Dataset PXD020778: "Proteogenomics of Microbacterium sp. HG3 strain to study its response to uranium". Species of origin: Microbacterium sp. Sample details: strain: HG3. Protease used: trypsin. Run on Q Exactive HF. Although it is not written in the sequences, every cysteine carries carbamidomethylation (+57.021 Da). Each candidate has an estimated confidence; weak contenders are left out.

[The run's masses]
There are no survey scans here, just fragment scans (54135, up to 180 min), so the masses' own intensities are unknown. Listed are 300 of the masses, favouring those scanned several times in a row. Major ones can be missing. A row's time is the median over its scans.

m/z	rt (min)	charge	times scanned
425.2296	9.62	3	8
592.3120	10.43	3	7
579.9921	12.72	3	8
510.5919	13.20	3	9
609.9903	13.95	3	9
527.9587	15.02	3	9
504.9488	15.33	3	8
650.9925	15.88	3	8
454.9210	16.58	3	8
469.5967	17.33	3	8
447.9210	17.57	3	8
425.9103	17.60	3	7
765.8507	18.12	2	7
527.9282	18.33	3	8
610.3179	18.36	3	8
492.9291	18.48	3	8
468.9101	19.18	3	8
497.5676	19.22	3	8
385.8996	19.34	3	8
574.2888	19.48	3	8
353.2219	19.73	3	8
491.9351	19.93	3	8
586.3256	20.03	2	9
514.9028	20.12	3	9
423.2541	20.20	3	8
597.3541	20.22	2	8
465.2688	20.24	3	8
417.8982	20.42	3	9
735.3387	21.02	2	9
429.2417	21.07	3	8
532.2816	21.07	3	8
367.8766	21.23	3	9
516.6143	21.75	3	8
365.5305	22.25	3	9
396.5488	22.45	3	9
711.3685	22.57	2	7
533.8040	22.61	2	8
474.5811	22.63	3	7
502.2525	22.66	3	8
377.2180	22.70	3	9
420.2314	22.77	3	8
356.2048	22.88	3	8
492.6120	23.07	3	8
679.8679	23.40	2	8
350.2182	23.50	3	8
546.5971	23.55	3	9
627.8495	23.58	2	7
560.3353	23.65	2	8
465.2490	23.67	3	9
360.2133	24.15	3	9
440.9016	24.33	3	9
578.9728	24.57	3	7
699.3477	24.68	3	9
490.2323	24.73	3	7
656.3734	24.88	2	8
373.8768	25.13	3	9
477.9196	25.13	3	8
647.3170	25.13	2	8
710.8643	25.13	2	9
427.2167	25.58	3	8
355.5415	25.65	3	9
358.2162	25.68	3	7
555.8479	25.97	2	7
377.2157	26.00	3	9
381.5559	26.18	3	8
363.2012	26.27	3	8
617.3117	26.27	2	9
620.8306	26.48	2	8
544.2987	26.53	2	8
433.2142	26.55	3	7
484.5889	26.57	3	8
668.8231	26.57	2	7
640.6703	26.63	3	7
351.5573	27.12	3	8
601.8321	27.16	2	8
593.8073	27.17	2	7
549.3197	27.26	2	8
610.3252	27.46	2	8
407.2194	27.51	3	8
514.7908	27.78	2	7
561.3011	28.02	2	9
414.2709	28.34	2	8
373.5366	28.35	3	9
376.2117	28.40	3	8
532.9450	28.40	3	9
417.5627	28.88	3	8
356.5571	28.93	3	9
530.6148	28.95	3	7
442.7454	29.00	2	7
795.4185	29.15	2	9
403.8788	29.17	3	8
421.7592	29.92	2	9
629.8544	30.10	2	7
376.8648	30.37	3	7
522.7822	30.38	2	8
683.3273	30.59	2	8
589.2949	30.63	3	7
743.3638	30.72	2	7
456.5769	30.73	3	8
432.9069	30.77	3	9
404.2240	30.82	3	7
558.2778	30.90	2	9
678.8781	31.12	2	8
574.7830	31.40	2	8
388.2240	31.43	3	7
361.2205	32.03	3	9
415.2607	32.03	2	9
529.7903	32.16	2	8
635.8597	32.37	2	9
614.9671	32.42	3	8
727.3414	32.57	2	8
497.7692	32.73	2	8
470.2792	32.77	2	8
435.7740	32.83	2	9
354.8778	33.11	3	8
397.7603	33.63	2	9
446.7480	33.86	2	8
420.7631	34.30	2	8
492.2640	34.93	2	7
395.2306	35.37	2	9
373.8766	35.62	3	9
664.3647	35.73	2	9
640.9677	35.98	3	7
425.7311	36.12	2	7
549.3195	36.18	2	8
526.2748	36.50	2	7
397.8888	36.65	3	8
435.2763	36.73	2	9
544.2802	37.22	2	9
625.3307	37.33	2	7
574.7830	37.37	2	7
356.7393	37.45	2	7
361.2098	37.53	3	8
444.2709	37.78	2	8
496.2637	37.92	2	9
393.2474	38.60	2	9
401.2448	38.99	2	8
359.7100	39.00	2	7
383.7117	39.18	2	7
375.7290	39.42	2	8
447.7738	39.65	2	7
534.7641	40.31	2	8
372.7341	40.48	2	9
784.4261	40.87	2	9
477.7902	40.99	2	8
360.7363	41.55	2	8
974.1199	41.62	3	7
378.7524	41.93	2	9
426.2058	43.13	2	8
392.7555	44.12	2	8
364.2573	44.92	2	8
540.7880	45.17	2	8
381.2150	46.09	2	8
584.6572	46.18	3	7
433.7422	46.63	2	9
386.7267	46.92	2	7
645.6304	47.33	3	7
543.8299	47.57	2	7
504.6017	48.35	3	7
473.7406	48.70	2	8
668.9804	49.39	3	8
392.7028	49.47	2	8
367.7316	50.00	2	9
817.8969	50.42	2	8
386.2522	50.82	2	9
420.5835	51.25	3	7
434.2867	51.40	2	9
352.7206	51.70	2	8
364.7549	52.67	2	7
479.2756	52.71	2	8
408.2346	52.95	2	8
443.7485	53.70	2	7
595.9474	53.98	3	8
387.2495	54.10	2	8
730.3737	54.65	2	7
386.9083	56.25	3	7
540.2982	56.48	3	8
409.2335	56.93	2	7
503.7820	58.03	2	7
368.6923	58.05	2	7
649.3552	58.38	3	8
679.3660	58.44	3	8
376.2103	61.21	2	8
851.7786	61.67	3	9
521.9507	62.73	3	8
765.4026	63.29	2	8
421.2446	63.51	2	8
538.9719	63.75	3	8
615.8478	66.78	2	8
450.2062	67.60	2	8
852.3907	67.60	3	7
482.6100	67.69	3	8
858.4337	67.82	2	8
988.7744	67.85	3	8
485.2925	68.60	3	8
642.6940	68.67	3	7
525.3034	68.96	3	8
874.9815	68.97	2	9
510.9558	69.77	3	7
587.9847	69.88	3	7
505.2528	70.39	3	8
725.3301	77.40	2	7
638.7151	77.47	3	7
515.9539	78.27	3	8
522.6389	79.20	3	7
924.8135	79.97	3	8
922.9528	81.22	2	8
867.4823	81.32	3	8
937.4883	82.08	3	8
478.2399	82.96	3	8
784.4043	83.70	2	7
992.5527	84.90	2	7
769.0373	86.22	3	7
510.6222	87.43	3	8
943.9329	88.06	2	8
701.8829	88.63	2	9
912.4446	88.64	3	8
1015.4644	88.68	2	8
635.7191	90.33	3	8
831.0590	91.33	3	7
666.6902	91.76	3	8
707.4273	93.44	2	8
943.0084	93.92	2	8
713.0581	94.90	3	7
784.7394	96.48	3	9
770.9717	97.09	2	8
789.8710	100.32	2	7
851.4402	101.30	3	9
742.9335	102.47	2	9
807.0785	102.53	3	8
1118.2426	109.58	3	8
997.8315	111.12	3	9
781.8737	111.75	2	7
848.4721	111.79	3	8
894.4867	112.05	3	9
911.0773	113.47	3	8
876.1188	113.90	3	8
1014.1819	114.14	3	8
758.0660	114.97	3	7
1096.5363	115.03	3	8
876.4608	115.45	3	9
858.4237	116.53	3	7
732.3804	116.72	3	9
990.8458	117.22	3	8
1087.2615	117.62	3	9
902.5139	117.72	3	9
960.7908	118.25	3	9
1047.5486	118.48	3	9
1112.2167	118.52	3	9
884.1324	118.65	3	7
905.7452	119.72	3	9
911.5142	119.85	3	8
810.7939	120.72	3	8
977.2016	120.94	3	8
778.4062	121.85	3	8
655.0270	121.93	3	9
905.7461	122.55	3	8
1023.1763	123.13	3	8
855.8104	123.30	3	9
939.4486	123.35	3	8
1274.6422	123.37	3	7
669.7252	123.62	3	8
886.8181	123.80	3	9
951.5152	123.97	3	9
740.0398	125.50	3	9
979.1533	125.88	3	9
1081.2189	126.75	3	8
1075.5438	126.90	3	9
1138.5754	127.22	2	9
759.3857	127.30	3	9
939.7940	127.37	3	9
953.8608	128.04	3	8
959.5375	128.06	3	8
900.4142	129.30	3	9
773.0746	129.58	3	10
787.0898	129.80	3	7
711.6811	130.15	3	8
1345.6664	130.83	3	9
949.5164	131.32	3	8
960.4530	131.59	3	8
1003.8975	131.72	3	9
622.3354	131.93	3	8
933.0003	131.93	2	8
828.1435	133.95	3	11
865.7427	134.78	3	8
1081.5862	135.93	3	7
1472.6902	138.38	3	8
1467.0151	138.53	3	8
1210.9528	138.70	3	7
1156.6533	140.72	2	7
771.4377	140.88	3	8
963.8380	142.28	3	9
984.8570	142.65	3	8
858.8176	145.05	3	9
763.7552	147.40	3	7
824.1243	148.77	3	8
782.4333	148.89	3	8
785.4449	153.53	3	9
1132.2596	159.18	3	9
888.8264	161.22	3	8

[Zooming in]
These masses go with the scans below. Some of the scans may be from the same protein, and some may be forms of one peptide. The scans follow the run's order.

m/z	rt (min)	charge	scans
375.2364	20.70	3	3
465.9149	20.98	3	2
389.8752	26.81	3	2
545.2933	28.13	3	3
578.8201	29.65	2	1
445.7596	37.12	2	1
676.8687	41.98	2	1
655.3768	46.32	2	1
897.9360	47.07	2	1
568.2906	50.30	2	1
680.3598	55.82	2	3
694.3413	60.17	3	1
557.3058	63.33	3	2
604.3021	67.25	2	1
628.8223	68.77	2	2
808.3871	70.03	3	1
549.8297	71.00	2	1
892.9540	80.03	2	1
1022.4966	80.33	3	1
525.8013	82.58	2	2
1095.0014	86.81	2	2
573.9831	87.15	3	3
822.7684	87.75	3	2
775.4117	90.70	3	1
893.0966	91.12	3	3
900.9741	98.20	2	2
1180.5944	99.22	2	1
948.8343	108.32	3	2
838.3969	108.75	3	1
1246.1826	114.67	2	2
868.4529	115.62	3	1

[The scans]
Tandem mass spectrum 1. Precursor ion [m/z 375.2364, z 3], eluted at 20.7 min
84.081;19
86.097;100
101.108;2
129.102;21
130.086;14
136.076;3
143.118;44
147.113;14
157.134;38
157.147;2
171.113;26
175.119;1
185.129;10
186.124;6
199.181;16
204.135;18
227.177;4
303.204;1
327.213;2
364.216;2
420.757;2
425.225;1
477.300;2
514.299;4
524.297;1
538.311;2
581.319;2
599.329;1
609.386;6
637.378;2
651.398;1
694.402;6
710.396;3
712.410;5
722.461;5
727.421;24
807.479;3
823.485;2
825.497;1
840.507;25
Leading candidate: VAILGRPNVGK
Match probability: 0.99
Other candidates: none
Protein: GTPase Der (der, A0A4Y4BCM1, Microbacterium maritypicum)
Fragment assignments: y1 at 147.113; y2 at 204.135; y3 at 303.204; y5 at 514.299; y7 at 727.421; y7++ at 364.216; y8 at 840.507; y8++ at 420.757; y9++ at 477.300; b2 at 171.113; y1-H2O at 129.102; y1-NH3 at 130.086; y2-H2O at 186.124; y7-NH3 at 710.396; y8-NH3 at 823.485; a2 at 143.118; int AI-CO at 157.134; int AI at 185.129; int IL-CO at 199.181; int IL at 227.177; int LGR at 327.213; int GRPN at 425.225; imm(K-NH3) at 84.081; imm(L/I) at 86.097; imm(K) at 101.108

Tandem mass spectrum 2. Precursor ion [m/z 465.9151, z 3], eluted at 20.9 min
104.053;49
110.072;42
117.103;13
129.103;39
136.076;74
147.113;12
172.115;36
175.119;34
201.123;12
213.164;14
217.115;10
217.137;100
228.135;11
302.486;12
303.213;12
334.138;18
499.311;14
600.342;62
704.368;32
Leading candidate: not identified

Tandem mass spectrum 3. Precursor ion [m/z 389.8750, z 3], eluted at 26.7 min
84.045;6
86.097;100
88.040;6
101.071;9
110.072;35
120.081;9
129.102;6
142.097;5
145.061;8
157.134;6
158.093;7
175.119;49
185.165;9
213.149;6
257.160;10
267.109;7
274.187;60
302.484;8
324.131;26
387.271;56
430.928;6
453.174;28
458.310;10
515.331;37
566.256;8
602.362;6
Leading candidate: DAHEISGALVR
Match probability: 0.99
Other candidates: none
Protein: Argininosuccinate lyase (argH, A0AAD3X464, Microbacterium maritypicum)
Fragment assignments: y1 at 175.119; y2 at 274.187; y3 at 387.271; y4 at 458.310; y5 at 515.331; y6 at 602.362; b3 at 324.131; b4 at 453.174; b5 at 566.256; y1-NH3 at 158.093; y2-NH3 at 257.160; a1 at 88.040; int SG at 145.061; int HE at 267.109; imm(E-H2O) at 84.045; imm(L/I) at 86.097; imm(H) at 110.072

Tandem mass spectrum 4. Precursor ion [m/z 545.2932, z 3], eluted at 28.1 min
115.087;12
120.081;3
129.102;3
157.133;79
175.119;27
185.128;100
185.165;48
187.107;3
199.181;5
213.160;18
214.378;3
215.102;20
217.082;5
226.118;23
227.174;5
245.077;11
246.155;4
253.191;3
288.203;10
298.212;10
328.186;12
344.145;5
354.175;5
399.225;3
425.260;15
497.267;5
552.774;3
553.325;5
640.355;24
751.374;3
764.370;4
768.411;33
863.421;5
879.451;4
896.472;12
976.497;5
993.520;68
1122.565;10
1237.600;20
Leading candidate: IAIVDEPQQSQHLR
Match probability: 0.99
Other candidates: none
Protein: AAA family ATPase (PWF71_12555, A0AAJ5VEP0, Microbacterium maritypicum)
Fragment assignments: y1 at 175.119; y2 at 288.203; y3 at 425.260; y4 at 553.325; y5 at 640.355; y6 at 768.411; y7 at 896.472; y8 at 993.520; y8++ at 497.267; y9 at 1122.565; y10 at 1237.600; b2 at 185.128; b3 at 298.212; y6-NH3 at 751.374; y7-NH3 at 879.451; y9-H2O++ at 552.774; b9-H2O at 976.497; a2 at 157.133; int IV-CO at 185.165; int VD-CO at 187.107; int IV at 213.160; int VD at 215.102; int DE-CO at 217.082; int PQ at 226.118; int DE at 245.077; int IVD at 328.186; int VDE at 344.145; int PQQ at 354.175; int AIVD at 399.225

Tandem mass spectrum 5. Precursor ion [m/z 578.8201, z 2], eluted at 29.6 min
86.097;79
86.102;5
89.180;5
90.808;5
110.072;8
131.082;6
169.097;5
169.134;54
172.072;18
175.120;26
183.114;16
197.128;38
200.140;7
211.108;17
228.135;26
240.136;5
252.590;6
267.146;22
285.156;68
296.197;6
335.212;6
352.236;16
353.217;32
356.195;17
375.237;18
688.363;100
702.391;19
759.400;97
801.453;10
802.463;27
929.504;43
Leading candidate: LNGIAPTDTVR
Match probability: 0.99
Other candidates: none
Protein: DUF4245 domain-containing protein (NMQ05_12095, A0ACD4B2U9, Microbacterium maritypicum)
Fragment assignments: y1 at 175.120; y3 at 375.237; y6 at 688.363; y7 at 759.400; y9 at 929.504; b2 at 228.135; b3 at 285.156; b2-NH3 at 211.108; b3-H2O at 267.146; a2 at 200.140; int AP at 169.097; int NG at 172.072; int NGIA at 356.195; imm(L/I) at 86.097

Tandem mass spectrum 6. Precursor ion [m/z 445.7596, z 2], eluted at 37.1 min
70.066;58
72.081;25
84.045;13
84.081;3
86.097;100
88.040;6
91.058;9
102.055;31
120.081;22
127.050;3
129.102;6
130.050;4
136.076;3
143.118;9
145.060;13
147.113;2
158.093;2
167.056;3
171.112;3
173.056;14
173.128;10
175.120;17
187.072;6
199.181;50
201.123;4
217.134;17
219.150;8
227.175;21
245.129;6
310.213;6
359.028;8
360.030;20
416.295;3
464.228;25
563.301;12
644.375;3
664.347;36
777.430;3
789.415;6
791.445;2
Leading candidate: LLTVGMTR
Match probability: 0.99
Other candidates: none
Protein: AAA family ATPase (PWF71_12555, A0AAJ5VEP0, Microbacterium maritypicum)
Fragment assignments: y1 at 175.120; y4 at 464.228; y5 at 563.301; y6 at 664.347; y7 at 777.430; b2 at 227.175; y1-NH3 at 158.093; b3-H2O at 310.213; a2 at 199.181; int TV-CO at 173.128; int TV at 201.123; imm(V) at 72.081; imm(L/I) at 86.097

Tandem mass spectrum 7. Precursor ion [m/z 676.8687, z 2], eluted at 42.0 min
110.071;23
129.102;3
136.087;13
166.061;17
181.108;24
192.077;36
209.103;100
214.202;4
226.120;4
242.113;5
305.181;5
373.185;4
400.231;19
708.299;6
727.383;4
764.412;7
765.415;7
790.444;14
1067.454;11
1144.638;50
Leading candidate: AHPGSLPQFITGK
Match probability: 0.90
Other candidates: none
Protein: AAA family ATPase (PWF71_12555, A0AAJ5VEP0, Microbacterium maritypicum)
Fragment assignments: y3 at 305.181; y7 at 790.444; y11 at 1144.638; b2 at 209.103; y1-H2O at 129.102; a2 at 181.108; int PQ at 226.120; int PGS at 242.113; int PQF at 373.185; imm(H) at 110.071

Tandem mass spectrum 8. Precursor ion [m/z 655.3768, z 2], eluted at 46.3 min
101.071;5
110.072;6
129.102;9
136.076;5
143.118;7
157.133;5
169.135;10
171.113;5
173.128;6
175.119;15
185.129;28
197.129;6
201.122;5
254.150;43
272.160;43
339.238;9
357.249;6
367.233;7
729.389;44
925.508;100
Leading candidate: LASLPVPPSTTAR
Match probability: 0.90
Other candidates: none
Protein: AAA family ATPase (PWF71_12555, A0AAJ5VEP0, Microbacterium maritypicum)
Fragment assignments: y1 at 175.119; y7 at 729.389; y9 at 925.508; b2 at 185.129; b3 at 272.160; b3-H2O at 254.150; b4-H2O at 367.233; a2 at 157.133; int PV-CO at 169.135; int SL-CO at 173.128; int PV at 197.129; int SL at 201.122

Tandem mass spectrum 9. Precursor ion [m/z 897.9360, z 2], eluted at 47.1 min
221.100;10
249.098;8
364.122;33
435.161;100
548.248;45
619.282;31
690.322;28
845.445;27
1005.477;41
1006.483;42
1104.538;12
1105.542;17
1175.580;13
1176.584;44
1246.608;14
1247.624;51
Leading candidate: not identified

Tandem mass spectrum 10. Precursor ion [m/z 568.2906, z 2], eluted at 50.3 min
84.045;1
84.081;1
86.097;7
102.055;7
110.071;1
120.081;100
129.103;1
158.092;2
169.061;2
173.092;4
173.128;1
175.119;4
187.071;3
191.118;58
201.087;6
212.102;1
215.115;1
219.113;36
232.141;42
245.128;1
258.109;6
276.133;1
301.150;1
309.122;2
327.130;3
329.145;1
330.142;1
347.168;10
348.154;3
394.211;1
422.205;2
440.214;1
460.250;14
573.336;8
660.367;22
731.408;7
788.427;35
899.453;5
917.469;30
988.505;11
Leading candidate: FAEGASLLDGR
Match probability: 0.99
Other candidates: none
Fragment assignments: y1 at 175.119; y2 at 232.141; y3 at 347.168; y4 at 460.250; y5 at 573.336; y6 at 660.367; y7 at 731.408; y8 at 788.427; y9 at 917.469; y10 at 988.505; b2 at 219.113; b3 at 348.154; y1-NH3 at 158.092; y2-NH3 at 215.115; y9-H2O at 899.453; b3-H2O at 330.142; a2 at 191.118; int EG-H2O at 169.061; int AE-CO at 173.092; int EG at 187.071; int AE at 201.087; int AEG at 258.109; int AEGA at 329.145; imm(E-H2O) at 84.045; imm(L/I) at 86.097; imm(E) at 102.055; imm(F) at 120.081

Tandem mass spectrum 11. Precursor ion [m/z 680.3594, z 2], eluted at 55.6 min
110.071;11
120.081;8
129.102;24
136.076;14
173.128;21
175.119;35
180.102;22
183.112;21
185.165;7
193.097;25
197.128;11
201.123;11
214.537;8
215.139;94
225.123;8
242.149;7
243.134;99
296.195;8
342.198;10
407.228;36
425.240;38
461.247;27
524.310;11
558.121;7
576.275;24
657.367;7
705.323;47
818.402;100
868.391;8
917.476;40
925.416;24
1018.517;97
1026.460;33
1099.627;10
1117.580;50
Leading candidate: ELVTVIEDQTGR
Match probability: 0.99
Other candidates: none
Fragment assignments: y1 at 175.119; y4 at 461.247; y5 at 576.275; y6 at 705.323; y7 at 818.402; y8 at 917.476; y9 at 1018.517; y10 at 1117.580; b2 at 243.134; b3 at 342.198; b2-H2O at 225.123; b4-H2O at 425.240; b5-H2O at 524.310; a2 at 215.139; int VT-CO at 173.128; int VT-H2O at 183.112; int VT at 201.123

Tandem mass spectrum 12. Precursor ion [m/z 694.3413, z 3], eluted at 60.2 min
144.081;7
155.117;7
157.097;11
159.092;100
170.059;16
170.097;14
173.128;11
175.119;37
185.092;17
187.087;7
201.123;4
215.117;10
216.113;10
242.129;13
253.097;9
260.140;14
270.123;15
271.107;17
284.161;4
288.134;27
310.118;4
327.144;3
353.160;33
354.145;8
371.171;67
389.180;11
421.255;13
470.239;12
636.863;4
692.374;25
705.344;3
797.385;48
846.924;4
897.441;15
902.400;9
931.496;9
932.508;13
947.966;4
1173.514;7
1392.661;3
Leading candidate: WTTVPSPYGREDAAEFVR
Match probability: 0.90
Other candidates: none
Fragment assignments: y1 at 175.119; y3 at 421.255; y6 at 692.374; y12++ at 705.344; y14++ at 797.385; y15++ at 846.924; y16++ at 897.441; y17++ at 947.966; b2 at 288.134; b3 at 389.180; y12-NH3 at 1392.661; b2-H2O at 270.123; b3-H2O at 371.171; b4-H2O at 470.239; a2 at 260.140; int PS-CO at 157.097; int TV-CO at 173.128; int PS at 185.092; int TV at 201.123; int VPS at 284.161; imm(W) at 159.092

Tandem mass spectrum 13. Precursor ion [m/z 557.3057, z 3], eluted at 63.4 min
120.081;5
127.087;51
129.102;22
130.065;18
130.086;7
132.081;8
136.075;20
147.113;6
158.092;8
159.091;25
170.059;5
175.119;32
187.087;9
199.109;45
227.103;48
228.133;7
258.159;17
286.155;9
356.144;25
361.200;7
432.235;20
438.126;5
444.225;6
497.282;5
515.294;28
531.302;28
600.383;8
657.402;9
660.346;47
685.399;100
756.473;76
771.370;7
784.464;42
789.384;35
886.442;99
Leading candidate: RTGLSIGVPEEVAWR
Match probability: 0.99
Other candidates: none
Fragment assignments: y1 at 175.119; y2 at 361.200; y3 at 432.235; y4 at 531.302; y5 at 660.346; y6 at 789.384; y7 at 886.442; b2 at 258.159; b3++ at 158.092; b5 at 515.294; b7 at 685.399; b8 at 784.464; b5-H2O at 497.282; a7 at 657.402; a8 at 756.473; int PE-CO at 199.109; int PE at 227.103; int PEE at 356.144; imm(W) at 159.091

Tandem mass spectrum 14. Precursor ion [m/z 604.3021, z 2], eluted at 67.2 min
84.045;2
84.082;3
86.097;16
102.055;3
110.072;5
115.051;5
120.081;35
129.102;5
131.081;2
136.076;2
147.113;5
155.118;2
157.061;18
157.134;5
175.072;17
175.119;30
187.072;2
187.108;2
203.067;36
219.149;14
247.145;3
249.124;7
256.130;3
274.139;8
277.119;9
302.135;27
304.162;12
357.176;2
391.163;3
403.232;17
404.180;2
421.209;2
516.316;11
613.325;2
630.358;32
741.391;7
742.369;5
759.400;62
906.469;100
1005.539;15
Leading candidate: SDVFENLVER
Match probability: 0.99
Other candidates: none
Protein: AAA family ATPase (PWF71_12555, A0AAJ5VEP0, Microbacterium maritypicum)
Fragment assignments: y1 at 175.119; y2 at 304.162; y3 at 403.232; y4 at 516.316; y5 at 630.358; y6 at 759.400; y7 at 906.469; y8 at 1005.539; b2 at 203.067; b3 at 302.135; y5-NH3 at 613.325; y6-H2O at 741.391; y6-NH3 at 742.369; a2 at 175.072; a3 at 274.139; int VF-CO at 219.149; int VF at 247.145; int FE-CO at 249.124; int FE at 277.119; int ENL at 357.176; int FEN at 391.163; imm(E-H2O) at 84.045; imm(L/I) at 86.097; imm(E) at 102.055; imm(F) at 120.081

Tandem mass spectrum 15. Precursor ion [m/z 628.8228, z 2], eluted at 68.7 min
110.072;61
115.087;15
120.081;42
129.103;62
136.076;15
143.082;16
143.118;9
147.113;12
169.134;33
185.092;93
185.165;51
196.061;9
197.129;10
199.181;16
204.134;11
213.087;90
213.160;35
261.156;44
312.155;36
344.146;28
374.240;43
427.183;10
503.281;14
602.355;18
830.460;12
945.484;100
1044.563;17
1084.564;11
Leading candidate: DPVDEVVELGGK
Match probability: 0.99
Other candidates: none
Protein: GTPase Der (der, A0A4Y4BCM1, Microbacterium maritypicum)
Fragment assignments: y1 at 147.113; y2 at 204.134; y3 at 261.156; y4 at 374.240; y5 at 503.281; y6 at 602.355; y8 at 830.460; y9 at 945.484; y10 at 1044.563; b2 at 213.087; b3 at 312.155; b4 at 427.183; y1-H2O at 129.103; a2 at 185.092; int PV-CO at 169.134; int PV at 197.129; int VDE at 344.146

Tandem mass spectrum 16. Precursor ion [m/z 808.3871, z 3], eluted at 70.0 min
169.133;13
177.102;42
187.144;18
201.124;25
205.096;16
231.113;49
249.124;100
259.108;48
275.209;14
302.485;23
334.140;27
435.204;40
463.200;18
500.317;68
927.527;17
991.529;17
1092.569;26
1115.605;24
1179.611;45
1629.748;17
Leading candidate: EFGFVTLDDGYSTGSSIM(ox)PQKK
Match probability: 0.90
Other candidates: none
Protein: Argininosuccinate lyase (argH, A0AAD3X464, Microbacterium maritypicum)
Fragment assignments: y2 at 275.209; y4 at 500.317; y9 at 991.529; y10 at 1092.569; y11 at 1179.611; y15 at 1629.748; b3 at 334.140; y9-CH4SO at 927.527; y11-CH4SO at 1115.605; b2-H2O at 259.108; b4-H2O at 463.200; a2 at 249.124; int FG-CO at 177.102; int VT at 201.124; int FG at 205.096

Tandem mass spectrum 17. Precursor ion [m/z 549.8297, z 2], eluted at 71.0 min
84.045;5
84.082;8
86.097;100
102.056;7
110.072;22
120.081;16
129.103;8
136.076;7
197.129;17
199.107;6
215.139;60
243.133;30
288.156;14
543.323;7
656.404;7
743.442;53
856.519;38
Leading candidate: ELLSLRVPTA
Match probability: 0.99
Other candidates: none
Protein: DNA repair protein RecN (recN, A0AAJ6AQU4, Microbacterium maritypicum)
Fragment assignments: y3 at 288.156; y5 at 543.323; y6 at 656.404; y7 at 743.442; y8 at 856.519; b2 at 243.133; a1 at 102.056; a2 at 215.139; int VP at 197.129; int PT at 199.107; imm(E-H2O) at 84.045; imm(L/I) at 86.097

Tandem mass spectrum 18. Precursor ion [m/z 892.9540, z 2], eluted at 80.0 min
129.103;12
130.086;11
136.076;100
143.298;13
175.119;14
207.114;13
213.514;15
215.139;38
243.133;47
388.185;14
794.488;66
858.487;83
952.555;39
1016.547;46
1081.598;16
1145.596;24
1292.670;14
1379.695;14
Leading candidate: ELYSFEGTPIVINM(ox)R
Match probability: 0.90
Other candidates: none
Protein: GTPase Der (der, A0A4Y4BCM1, Microbacterium maritypicum)
Fragment assignments: y1 at 175.119; y7 at 858.487; y9 at 1016.547; y10 at 1145.596; y11 at 1292.670; y12 at 1379.695; b2 at 243.133; y7-CH4SO at 794.488; y9-CH4SO at 952.555; y10-CH4SO at 1081.598; b3-H2O at 388.185; a2 at 215.139; imm(Y) at 136.076

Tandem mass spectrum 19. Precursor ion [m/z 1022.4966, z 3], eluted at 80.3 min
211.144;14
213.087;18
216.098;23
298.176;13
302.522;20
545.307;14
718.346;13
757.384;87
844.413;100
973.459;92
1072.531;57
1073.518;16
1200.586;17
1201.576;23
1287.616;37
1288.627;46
Leading candidate: GSLSVDYVENGVGAPHPVSGAVESPDAEVAR
Match probability: 0.60
Other candidates: other, probability 0.40
Protein: a variant or close relative of AAA family ATPase (PWF71_12555, A0AAJ5VEP0, Microbacterium maritypicum), if the peptide is right
Fragment assignments: y5 at 545.307; y7 at 757.384; y8 at 844.413; y9 at 973.459; y10 at 1072.531; y12 at 1200.586; y13 at 1287.616; int PD at 213.087; int SGA at 216.098; y13 13C at 1288.627

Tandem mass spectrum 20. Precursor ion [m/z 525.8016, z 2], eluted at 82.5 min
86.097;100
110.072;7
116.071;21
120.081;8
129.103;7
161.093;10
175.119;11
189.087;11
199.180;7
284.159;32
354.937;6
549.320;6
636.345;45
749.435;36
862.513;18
Leading candidate: STLLSNLFR
Match probability: 0.99
Other candidates: none
Protein: AAA family ATPase (PWF71_12555, A0AAJ5VEP0, Microbacterium maritypicum)
Fragment assignments: y1 at 175.119; y4 at 549.320; y5 at 636.345; y6 at 749.435; y7 at 862.513; b2 at 189.087; b3-H2O at 284.159; a2 at 161.093; imm(L/I) at 86.097; imm(F) at 120.081

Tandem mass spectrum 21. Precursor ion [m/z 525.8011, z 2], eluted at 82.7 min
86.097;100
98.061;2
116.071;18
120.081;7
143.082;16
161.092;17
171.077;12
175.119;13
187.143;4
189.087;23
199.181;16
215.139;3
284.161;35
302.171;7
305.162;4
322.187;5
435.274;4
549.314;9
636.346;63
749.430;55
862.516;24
The same precursor as scan 20 and at about the same time. Recurring here: that scan's b2, y1, y4, y5, y6 and y7.
Leading candidate: STLLSNLFR
Match probability: 0.99
Other candidates: none
Protein: AAA family ATPase (PWF71_12555, A0AAJ5VEP0, Microbacterium maritypicum)
Fragment assignments: y1 at 175.119; y2 at 322.187; y3 at 435.274; y4 at 549.314; y5 at 636.346; y6 at 749.430; y7 at 862.516; b2 at 189.087; b3 at 302.171; y2-NH3 at 305.162; b2-H2O at 171.077; b3-H2O at 284.161; a2 at 161.092; int TL-CO at 187.143; int TL at 215.139; imm(L/I) at 86.097; imm(F) at 120.081

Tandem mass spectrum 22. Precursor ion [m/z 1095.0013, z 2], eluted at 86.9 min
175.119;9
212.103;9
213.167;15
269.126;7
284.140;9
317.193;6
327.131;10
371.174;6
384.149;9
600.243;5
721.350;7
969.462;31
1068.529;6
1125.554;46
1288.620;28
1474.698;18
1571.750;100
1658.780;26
Leading candidate: FGPNDSPWYGVTFSSTEAAR
Match probability: 0.99
Other candidates: none
Protein: AAA family ATPase (PWF71_12555, A0AAJ5VEP0, Microbacterium maritypicum)
Fragment assignments: y1 at 175.119; y3 at 317.193; y7 at 721.350; y9 at 969.462; y10 at 1068.529; y11 at 1125.554; y12 at 1288.620; y13 at 1474.698; y14 at 1571.750; y15 at 1658.780; b3-H2O at 284.140; b6-H2O at 600.243; int PN at 212.103; int GPN at 269.126; int PND at 327.131; int SPW at 371.174; int GPND at 384.149

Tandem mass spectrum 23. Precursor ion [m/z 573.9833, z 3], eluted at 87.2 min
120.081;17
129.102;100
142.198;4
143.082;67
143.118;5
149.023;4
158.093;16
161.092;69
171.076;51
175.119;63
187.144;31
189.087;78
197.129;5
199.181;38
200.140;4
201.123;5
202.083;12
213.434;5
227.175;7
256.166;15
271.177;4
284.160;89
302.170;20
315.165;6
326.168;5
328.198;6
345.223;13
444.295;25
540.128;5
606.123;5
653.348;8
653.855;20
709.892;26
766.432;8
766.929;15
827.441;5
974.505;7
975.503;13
Compared with scan 21, this peptide measures about 669.34 Da heavier. The peaks in common include scan 21's b2, b3 and y1.
Leading candidate: STLLSNLFRDEVGLR
Match probability: 0.90
Other candidates: none
Protein: AAA family ATPase (PWF71_12555, A0AAJ5VEP0, Microbacterium maritypicum)
Fragment assignments: y1 at 175.119; y3 at 345.223; y4 at 444.295; y11++ at 653.348; y12++ at 709.892; y13++ at 766.432; b2 at 189.087; b3 at 302.170; y1-NH3 at 158.093; y2-NH3 at 271.177; y3-NH3 at 328.198; y7-NH3 at 827.441; y8-NH3 at 974.505; b2-H2O at 171.076; b3-H2O at 284.160; a2 at 161.092; int LL-CO at 199.181; int LS at 201.123; int SN at 202.083; int LL at 227.175; int LSN at 315.165; imm(F) at 120.081

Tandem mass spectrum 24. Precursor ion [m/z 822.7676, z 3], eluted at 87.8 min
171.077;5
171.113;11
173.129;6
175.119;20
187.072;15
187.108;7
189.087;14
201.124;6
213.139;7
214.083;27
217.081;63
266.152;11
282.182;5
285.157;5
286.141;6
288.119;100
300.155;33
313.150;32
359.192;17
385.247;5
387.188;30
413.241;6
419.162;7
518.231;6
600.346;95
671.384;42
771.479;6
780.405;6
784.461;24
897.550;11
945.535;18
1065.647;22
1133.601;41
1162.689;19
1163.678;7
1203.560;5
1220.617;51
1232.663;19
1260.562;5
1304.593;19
Leading candidate: TDAVMWDIDRTPPALLAPGATVR
Match probability: 0.99
Other candidates: none
Fragment assignments: y1 at 175.119; y6 at 600.346; y7 at 671.384; y8 at 784.461; y9 at 897.550; y11 at 1065.647; y12 at 1162.689; b2 at 217.081; b3 at 288.119; b4 at 387.188; b5 at 518.231; b10 at 1203.560; b11 at 1304.593; a2 at 189.087; a4 at 359.192; int AV at 171.113; int TV-CO at 173.129; int TV at 201.124; int PPA at 266.152; int PAL at 282.182; int DAV at 286.141
Probable co-eluting peptide: EGLLVGMSSGAAVAAALK (2+, m/z 822.95): b2 at 187.072; b3 at 300.155; b4 at 413.241; y11 at 945.535; y13 at 1133.601; y14 at 1232.663

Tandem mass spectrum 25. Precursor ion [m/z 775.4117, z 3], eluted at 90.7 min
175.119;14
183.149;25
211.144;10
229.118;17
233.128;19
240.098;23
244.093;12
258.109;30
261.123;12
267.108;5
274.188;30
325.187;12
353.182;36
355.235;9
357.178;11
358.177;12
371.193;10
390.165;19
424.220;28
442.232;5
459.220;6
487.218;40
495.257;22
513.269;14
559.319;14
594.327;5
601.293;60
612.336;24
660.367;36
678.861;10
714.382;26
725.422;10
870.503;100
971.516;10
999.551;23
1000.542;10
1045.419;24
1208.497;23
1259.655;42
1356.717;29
Leading candidate: EQLAAVLDQPPYEPITGVEVR
Match probability: 0.99
Other candidates: none
Fragment assignments: y1 at 175.119; y2 at 274.188; y5 at 559.319; y6 at 660.367; y8 at 870.503; y9 at 999.551; y11 at 1259.655; y12 at 1356.717; y12++ at 678.861; b2 at 258.109; b3 at 371.193; b4 at 442.232; b5 at 513.269; b6 at 612.336; b7 at 725.422; b2-H2O at 240.098; b3-H2O at 353.182; b4-H2O at 424.220; b5-H2O at 495.257; b6-H2O at 594.327; int PI-CO at 183.149; int PI at 211.144; int LD at 229.118; int PY-CO at 233.128; int DQ at 244.093; int PY at 261.123; int LAAV at 355.235; int LDQ at 357.178; int PPY at 358.177; int PYE at 390.165; int PPYE at 487.218
Probable co-eluting peptide: EHPEFFEEYFGTVIPAGDNK (3+, m/z 776.03): b2 at 267.108; y6 at 601.293; y7 at 714.382; y10 at 971.516; b9 at 1208.497

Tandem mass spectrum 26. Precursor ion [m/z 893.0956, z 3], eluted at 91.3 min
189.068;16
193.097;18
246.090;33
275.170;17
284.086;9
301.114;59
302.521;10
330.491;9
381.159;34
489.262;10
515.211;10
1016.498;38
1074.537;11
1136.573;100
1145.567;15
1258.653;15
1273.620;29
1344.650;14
Leading candidate: GMGYYTGTIFELAHPSVSYSLGGGGR
Match probability: 0.60
Other candidates: NGEVDMVETGSQELIDQVKDVDGAK isolated at M+1, probability 0.05; other, probability 0.35
Fragment assignments for the first candidate: y12 at 1136.573; y13 at 1273.620; y14 at 1344.650; b2 at 189.068; b3 at 246.090

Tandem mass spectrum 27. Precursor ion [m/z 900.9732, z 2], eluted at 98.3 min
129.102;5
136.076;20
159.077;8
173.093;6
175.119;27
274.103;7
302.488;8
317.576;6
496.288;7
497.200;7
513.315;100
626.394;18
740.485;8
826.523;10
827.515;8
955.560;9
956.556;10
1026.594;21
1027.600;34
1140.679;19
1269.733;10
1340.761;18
Leading candidate: SADSTAELAESLIPQIR
Match probability: 0.99
Other candidates: none
Protein: DUF4245 domain-containing protein (NMQ05_12095, A0ACD4B2U9, Microbacterium maritypicum)
Fragment assignments: y1 at 175.119; y4 at 513.315; y5 at 626.394; y7 at 826.523; y8 at 955.560; y9 at 1026.594; b2 at 159.077; b3 at 274.103; y4-NH3 at 496.288; int TA at 173.093; y8 13C at 956.556

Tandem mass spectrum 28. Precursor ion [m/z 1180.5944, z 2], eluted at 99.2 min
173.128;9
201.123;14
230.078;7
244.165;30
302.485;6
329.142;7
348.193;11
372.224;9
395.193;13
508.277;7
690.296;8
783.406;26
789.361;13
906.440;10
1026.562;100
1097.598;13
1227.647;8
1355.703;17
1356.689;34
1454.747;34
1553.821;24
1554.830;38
Leading candidate: TVFMDGGVVVEEAPPAELFGAPK
Match probability: 0.90
Other candidates: none
Fragment assignments: y2 at 244.165; y4 at 372.224; y10 at 1026.562; y11 at 1097.598; y14 at 1454.747; y15 at 1553.821; b2 at 201.123; b3 at 348.193; b9 at 906.440; b7-H2O at 690.296; b8-H2O at 789.361; a2 at 173.128; int DGG at 230.078; int EAPP at 395.193; int PPAEL at 508.277; y15 13C at 1554.830

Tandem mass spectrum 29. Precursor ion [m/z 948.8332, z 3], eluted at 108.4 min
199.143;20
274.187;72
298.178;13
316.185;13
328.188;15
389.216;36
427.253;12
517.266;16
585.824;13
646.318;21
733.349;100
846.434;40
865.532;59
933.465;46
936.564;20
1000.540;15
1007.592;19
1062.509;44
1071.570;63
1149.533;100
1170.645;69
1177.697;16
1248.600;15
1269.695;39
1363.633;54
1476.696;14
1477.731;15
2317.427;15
Leading candidate: TSAALEKAEVAVVVLDVSESISEQDVR
Match probability: 0.99
Other candidates: none
Protein: a variant or close relative of GTPase Der (der, A0A4Y4BCM1, Microbacterium maritypicum)
Fragment assignments: y2 at 274.187; y3 at 389.216; y4 at 517.266; y5 at 646.318; y6 at 733.349; y7 at 846.434; y8 at 933.465; y9 at 1062.509; y10 at 1149.533; y11 at 1248.600; y12 at 1363.633; y13 at 1476.696; b10 at 1000.540; b11 at 1071.570; b12 at 1170.645; b12++ at 585.824; b13 at 1269.695; int VV at 199.143; int VLD at 328.188; int VVLD at 427.253

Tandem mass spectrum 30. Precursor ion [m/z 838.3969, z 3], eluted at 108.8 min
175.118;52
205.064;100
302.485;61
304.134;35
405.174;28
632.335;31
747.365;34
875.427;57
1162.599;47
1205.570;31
Leading candidate: GM(ox)VAFEGIDKLMAQMGADVTDAAR
Match probability: 0.90
Other candidates: none
Fragment assignments: y1 at 175.118; y6 at 632.335; y7 at 747.365; y9 at 875.427; y12 at 1205.570; b2 at 205.064; b3 at 304.134; int AFEG at 405.174

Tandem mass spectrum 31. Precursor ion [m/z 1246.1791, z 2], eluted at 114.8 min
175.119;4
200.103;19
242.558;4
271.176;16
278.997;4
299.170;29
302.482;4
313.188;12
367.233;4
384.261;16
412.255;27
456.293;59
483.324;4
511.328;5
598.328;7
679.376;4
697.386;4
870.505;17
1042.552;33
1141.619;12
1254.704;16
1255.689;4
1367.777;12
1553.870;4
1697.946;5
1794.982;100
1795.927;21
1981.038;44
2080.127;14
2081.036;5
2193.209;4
Leading candidate: GAAVLVGEPGSWLLVGDETAIPAIR
Match probability: 0.99
Other candidates: none
Fragment assignments: y1 at 175.119; y4 at 456.293; y8 at 870.505; y10 at 1042.552; y11 at 1141.619; y12 at 1254.704; y13 at 1367.777; y14 at 1553.870; y17 at 1794.982; y19 at 1981.038; y20 at 2080.127; y21 at 2193.209; b3 at 200.103; b4 at 299.170; b5 at 412.255; b6 at 511.328; b8 at 697.386; y2-NH3 at 271.176; b8-H2O at 679.376; a5 at 384.261

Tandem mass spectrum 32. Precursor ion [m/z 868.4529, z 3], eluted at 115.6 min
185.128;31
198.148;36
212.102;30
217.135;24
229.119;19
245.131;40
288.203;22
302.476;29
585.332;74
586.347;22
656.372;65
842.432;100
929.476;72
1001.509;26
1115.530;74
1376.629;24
Leading candidate: LMVEQTFIGATALLDASGEAPAELR
Match probability: 0.90
Other candidates: none
Fragment assignments: y2 at 288.203; y5 at 585.332; y6 at 656.372; y8 at 842.432; y9 at 929.476; y11 at 1115.530; b2 at 245.131; b9-H2O at 1001.509; a2 at 217.135; int AL at 185.128; int VE at 229.119

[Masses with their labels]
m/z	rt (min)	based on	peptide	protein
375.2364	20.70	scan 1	VAILGRPNVGK	der
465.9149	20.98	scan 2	unassigned	-
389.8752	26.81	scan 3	DAHEISGALVR	argH
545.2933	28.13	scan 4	IAIVDEPQQSQHLR	AAA family ATPase (A0AAJ5VEP0)
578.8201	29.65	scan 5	LNGIAPTDTVR	DUF4245 domain-containing protein (A0ACD4B2U9)
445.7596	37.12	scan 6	LLTVGMTR	AAA family ATPase (A0AAJ5VEP0)
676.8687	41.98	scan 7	AHPGSLPQFITGK	AAA family ATPase (A0AAJ5VEP0)
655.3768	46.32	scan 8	LASLPVPPSTTAR	AAA family ATPase (A0AAJ5VEP0)
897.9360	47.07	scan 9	unassigned	-
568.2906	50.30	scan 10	FAEGASLLDGR	-
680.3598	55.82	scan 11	ELVTVIEDQTGR	-
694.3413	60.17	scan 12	WTTVPSPYGREDAAEFVR	-
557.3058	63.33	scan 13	RTGLSIGVPEEVAWR	-
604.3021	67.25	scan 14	SDVFENLVER	AAA family ATPase (A0AAJ5VEP0)
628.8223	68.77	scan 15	DPVDEVVELGGK	der
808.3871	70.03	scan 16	EFGFVTLDDGYSTGSSIM(ox)PQKK	argH
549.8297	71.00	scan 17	ELLSLRVPTA	recN
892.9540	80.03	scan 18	ELYSFEGTPIVINM(ox)R	der
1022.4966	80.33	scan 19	GSLSVDYVENGVGAPHPVSGAVESPDAEVAR (uncertain)	a variant or close relative of AAA family ATPase (A0AAJ5VEP0), if the peptide is right
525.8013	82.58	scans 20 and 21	STLLSNLFR	AAA family ATPase (A0AAJ5VEP0)
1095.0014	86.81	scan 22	FGPNDSPWYGVTFSSTEAAR	AAA family ATPase (A0AAJ5VEP0)
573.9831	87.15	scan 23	STLLSNLFRDEVGLR	AAA family ATPase (A0AAJ5VEP0)
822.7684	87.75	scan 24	TDAVMWDIDRTPPALLAPGATVR	-
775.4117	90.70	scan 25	EQLAAVLDQPPYEPITGVEVR	-
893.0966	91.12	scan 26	GMGYYTGTIFELAHPSVSYSLGGGGR (uncertain)	-
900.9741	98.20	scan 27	SADSTAELAESLIPQIR	DUF4245 domain-containing protein (A0ACD4B2U9)
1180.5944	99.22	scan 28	TVFMDGGVVVEEAPPAELFGAPK	-
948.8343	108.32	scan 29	TSAALEKAEVAVVVLDVSESISEQDVR	a variant or close relative of der
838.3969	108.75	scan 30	GM(ox)VAFEGIDKLMAQMGADVTDAAR	-
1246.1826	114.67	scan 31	GAAVLVGEPGSWLLVGDETAIPAIR	-
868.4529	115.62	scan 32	LMVEQTFIGATALLDASGEAPAELR	-

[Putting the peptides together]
- Scans 1, 15, 18 and 29: 4 peptides of GTPase Der (der, A0A4Y4BCM1, Microbacterium maritypicum) or of its close relatives.
- Scans 3 and 16: 2 peptides of Argininosuccinate lyase (argH, A0AAD3X464, Microbacterium maritypicum). These scans cover residues 274-295 and 394-404 of its 476 residues.
- Scans 4, 6, 7, 8, 14, 20, 21, 22 and 23: 8 peptides of AAA family ATPase (PWF71_12555, A0AAJ5VEP0, Microbacterium maritypicum). These scans cover residues 55-82, 408-420, 451-470, 652-661, 753-766 and 1052-1059 of its 1222 residues. Scan 19 may belong here too.
- Scans 5 and 27: 2 peptides of DUF4245 domain-containing protein (NMQ05_12095, A0ACD4B2U9, Microbacterium maritypicum). These scans cover residues 142-152 and 192-208 of its 214 residues.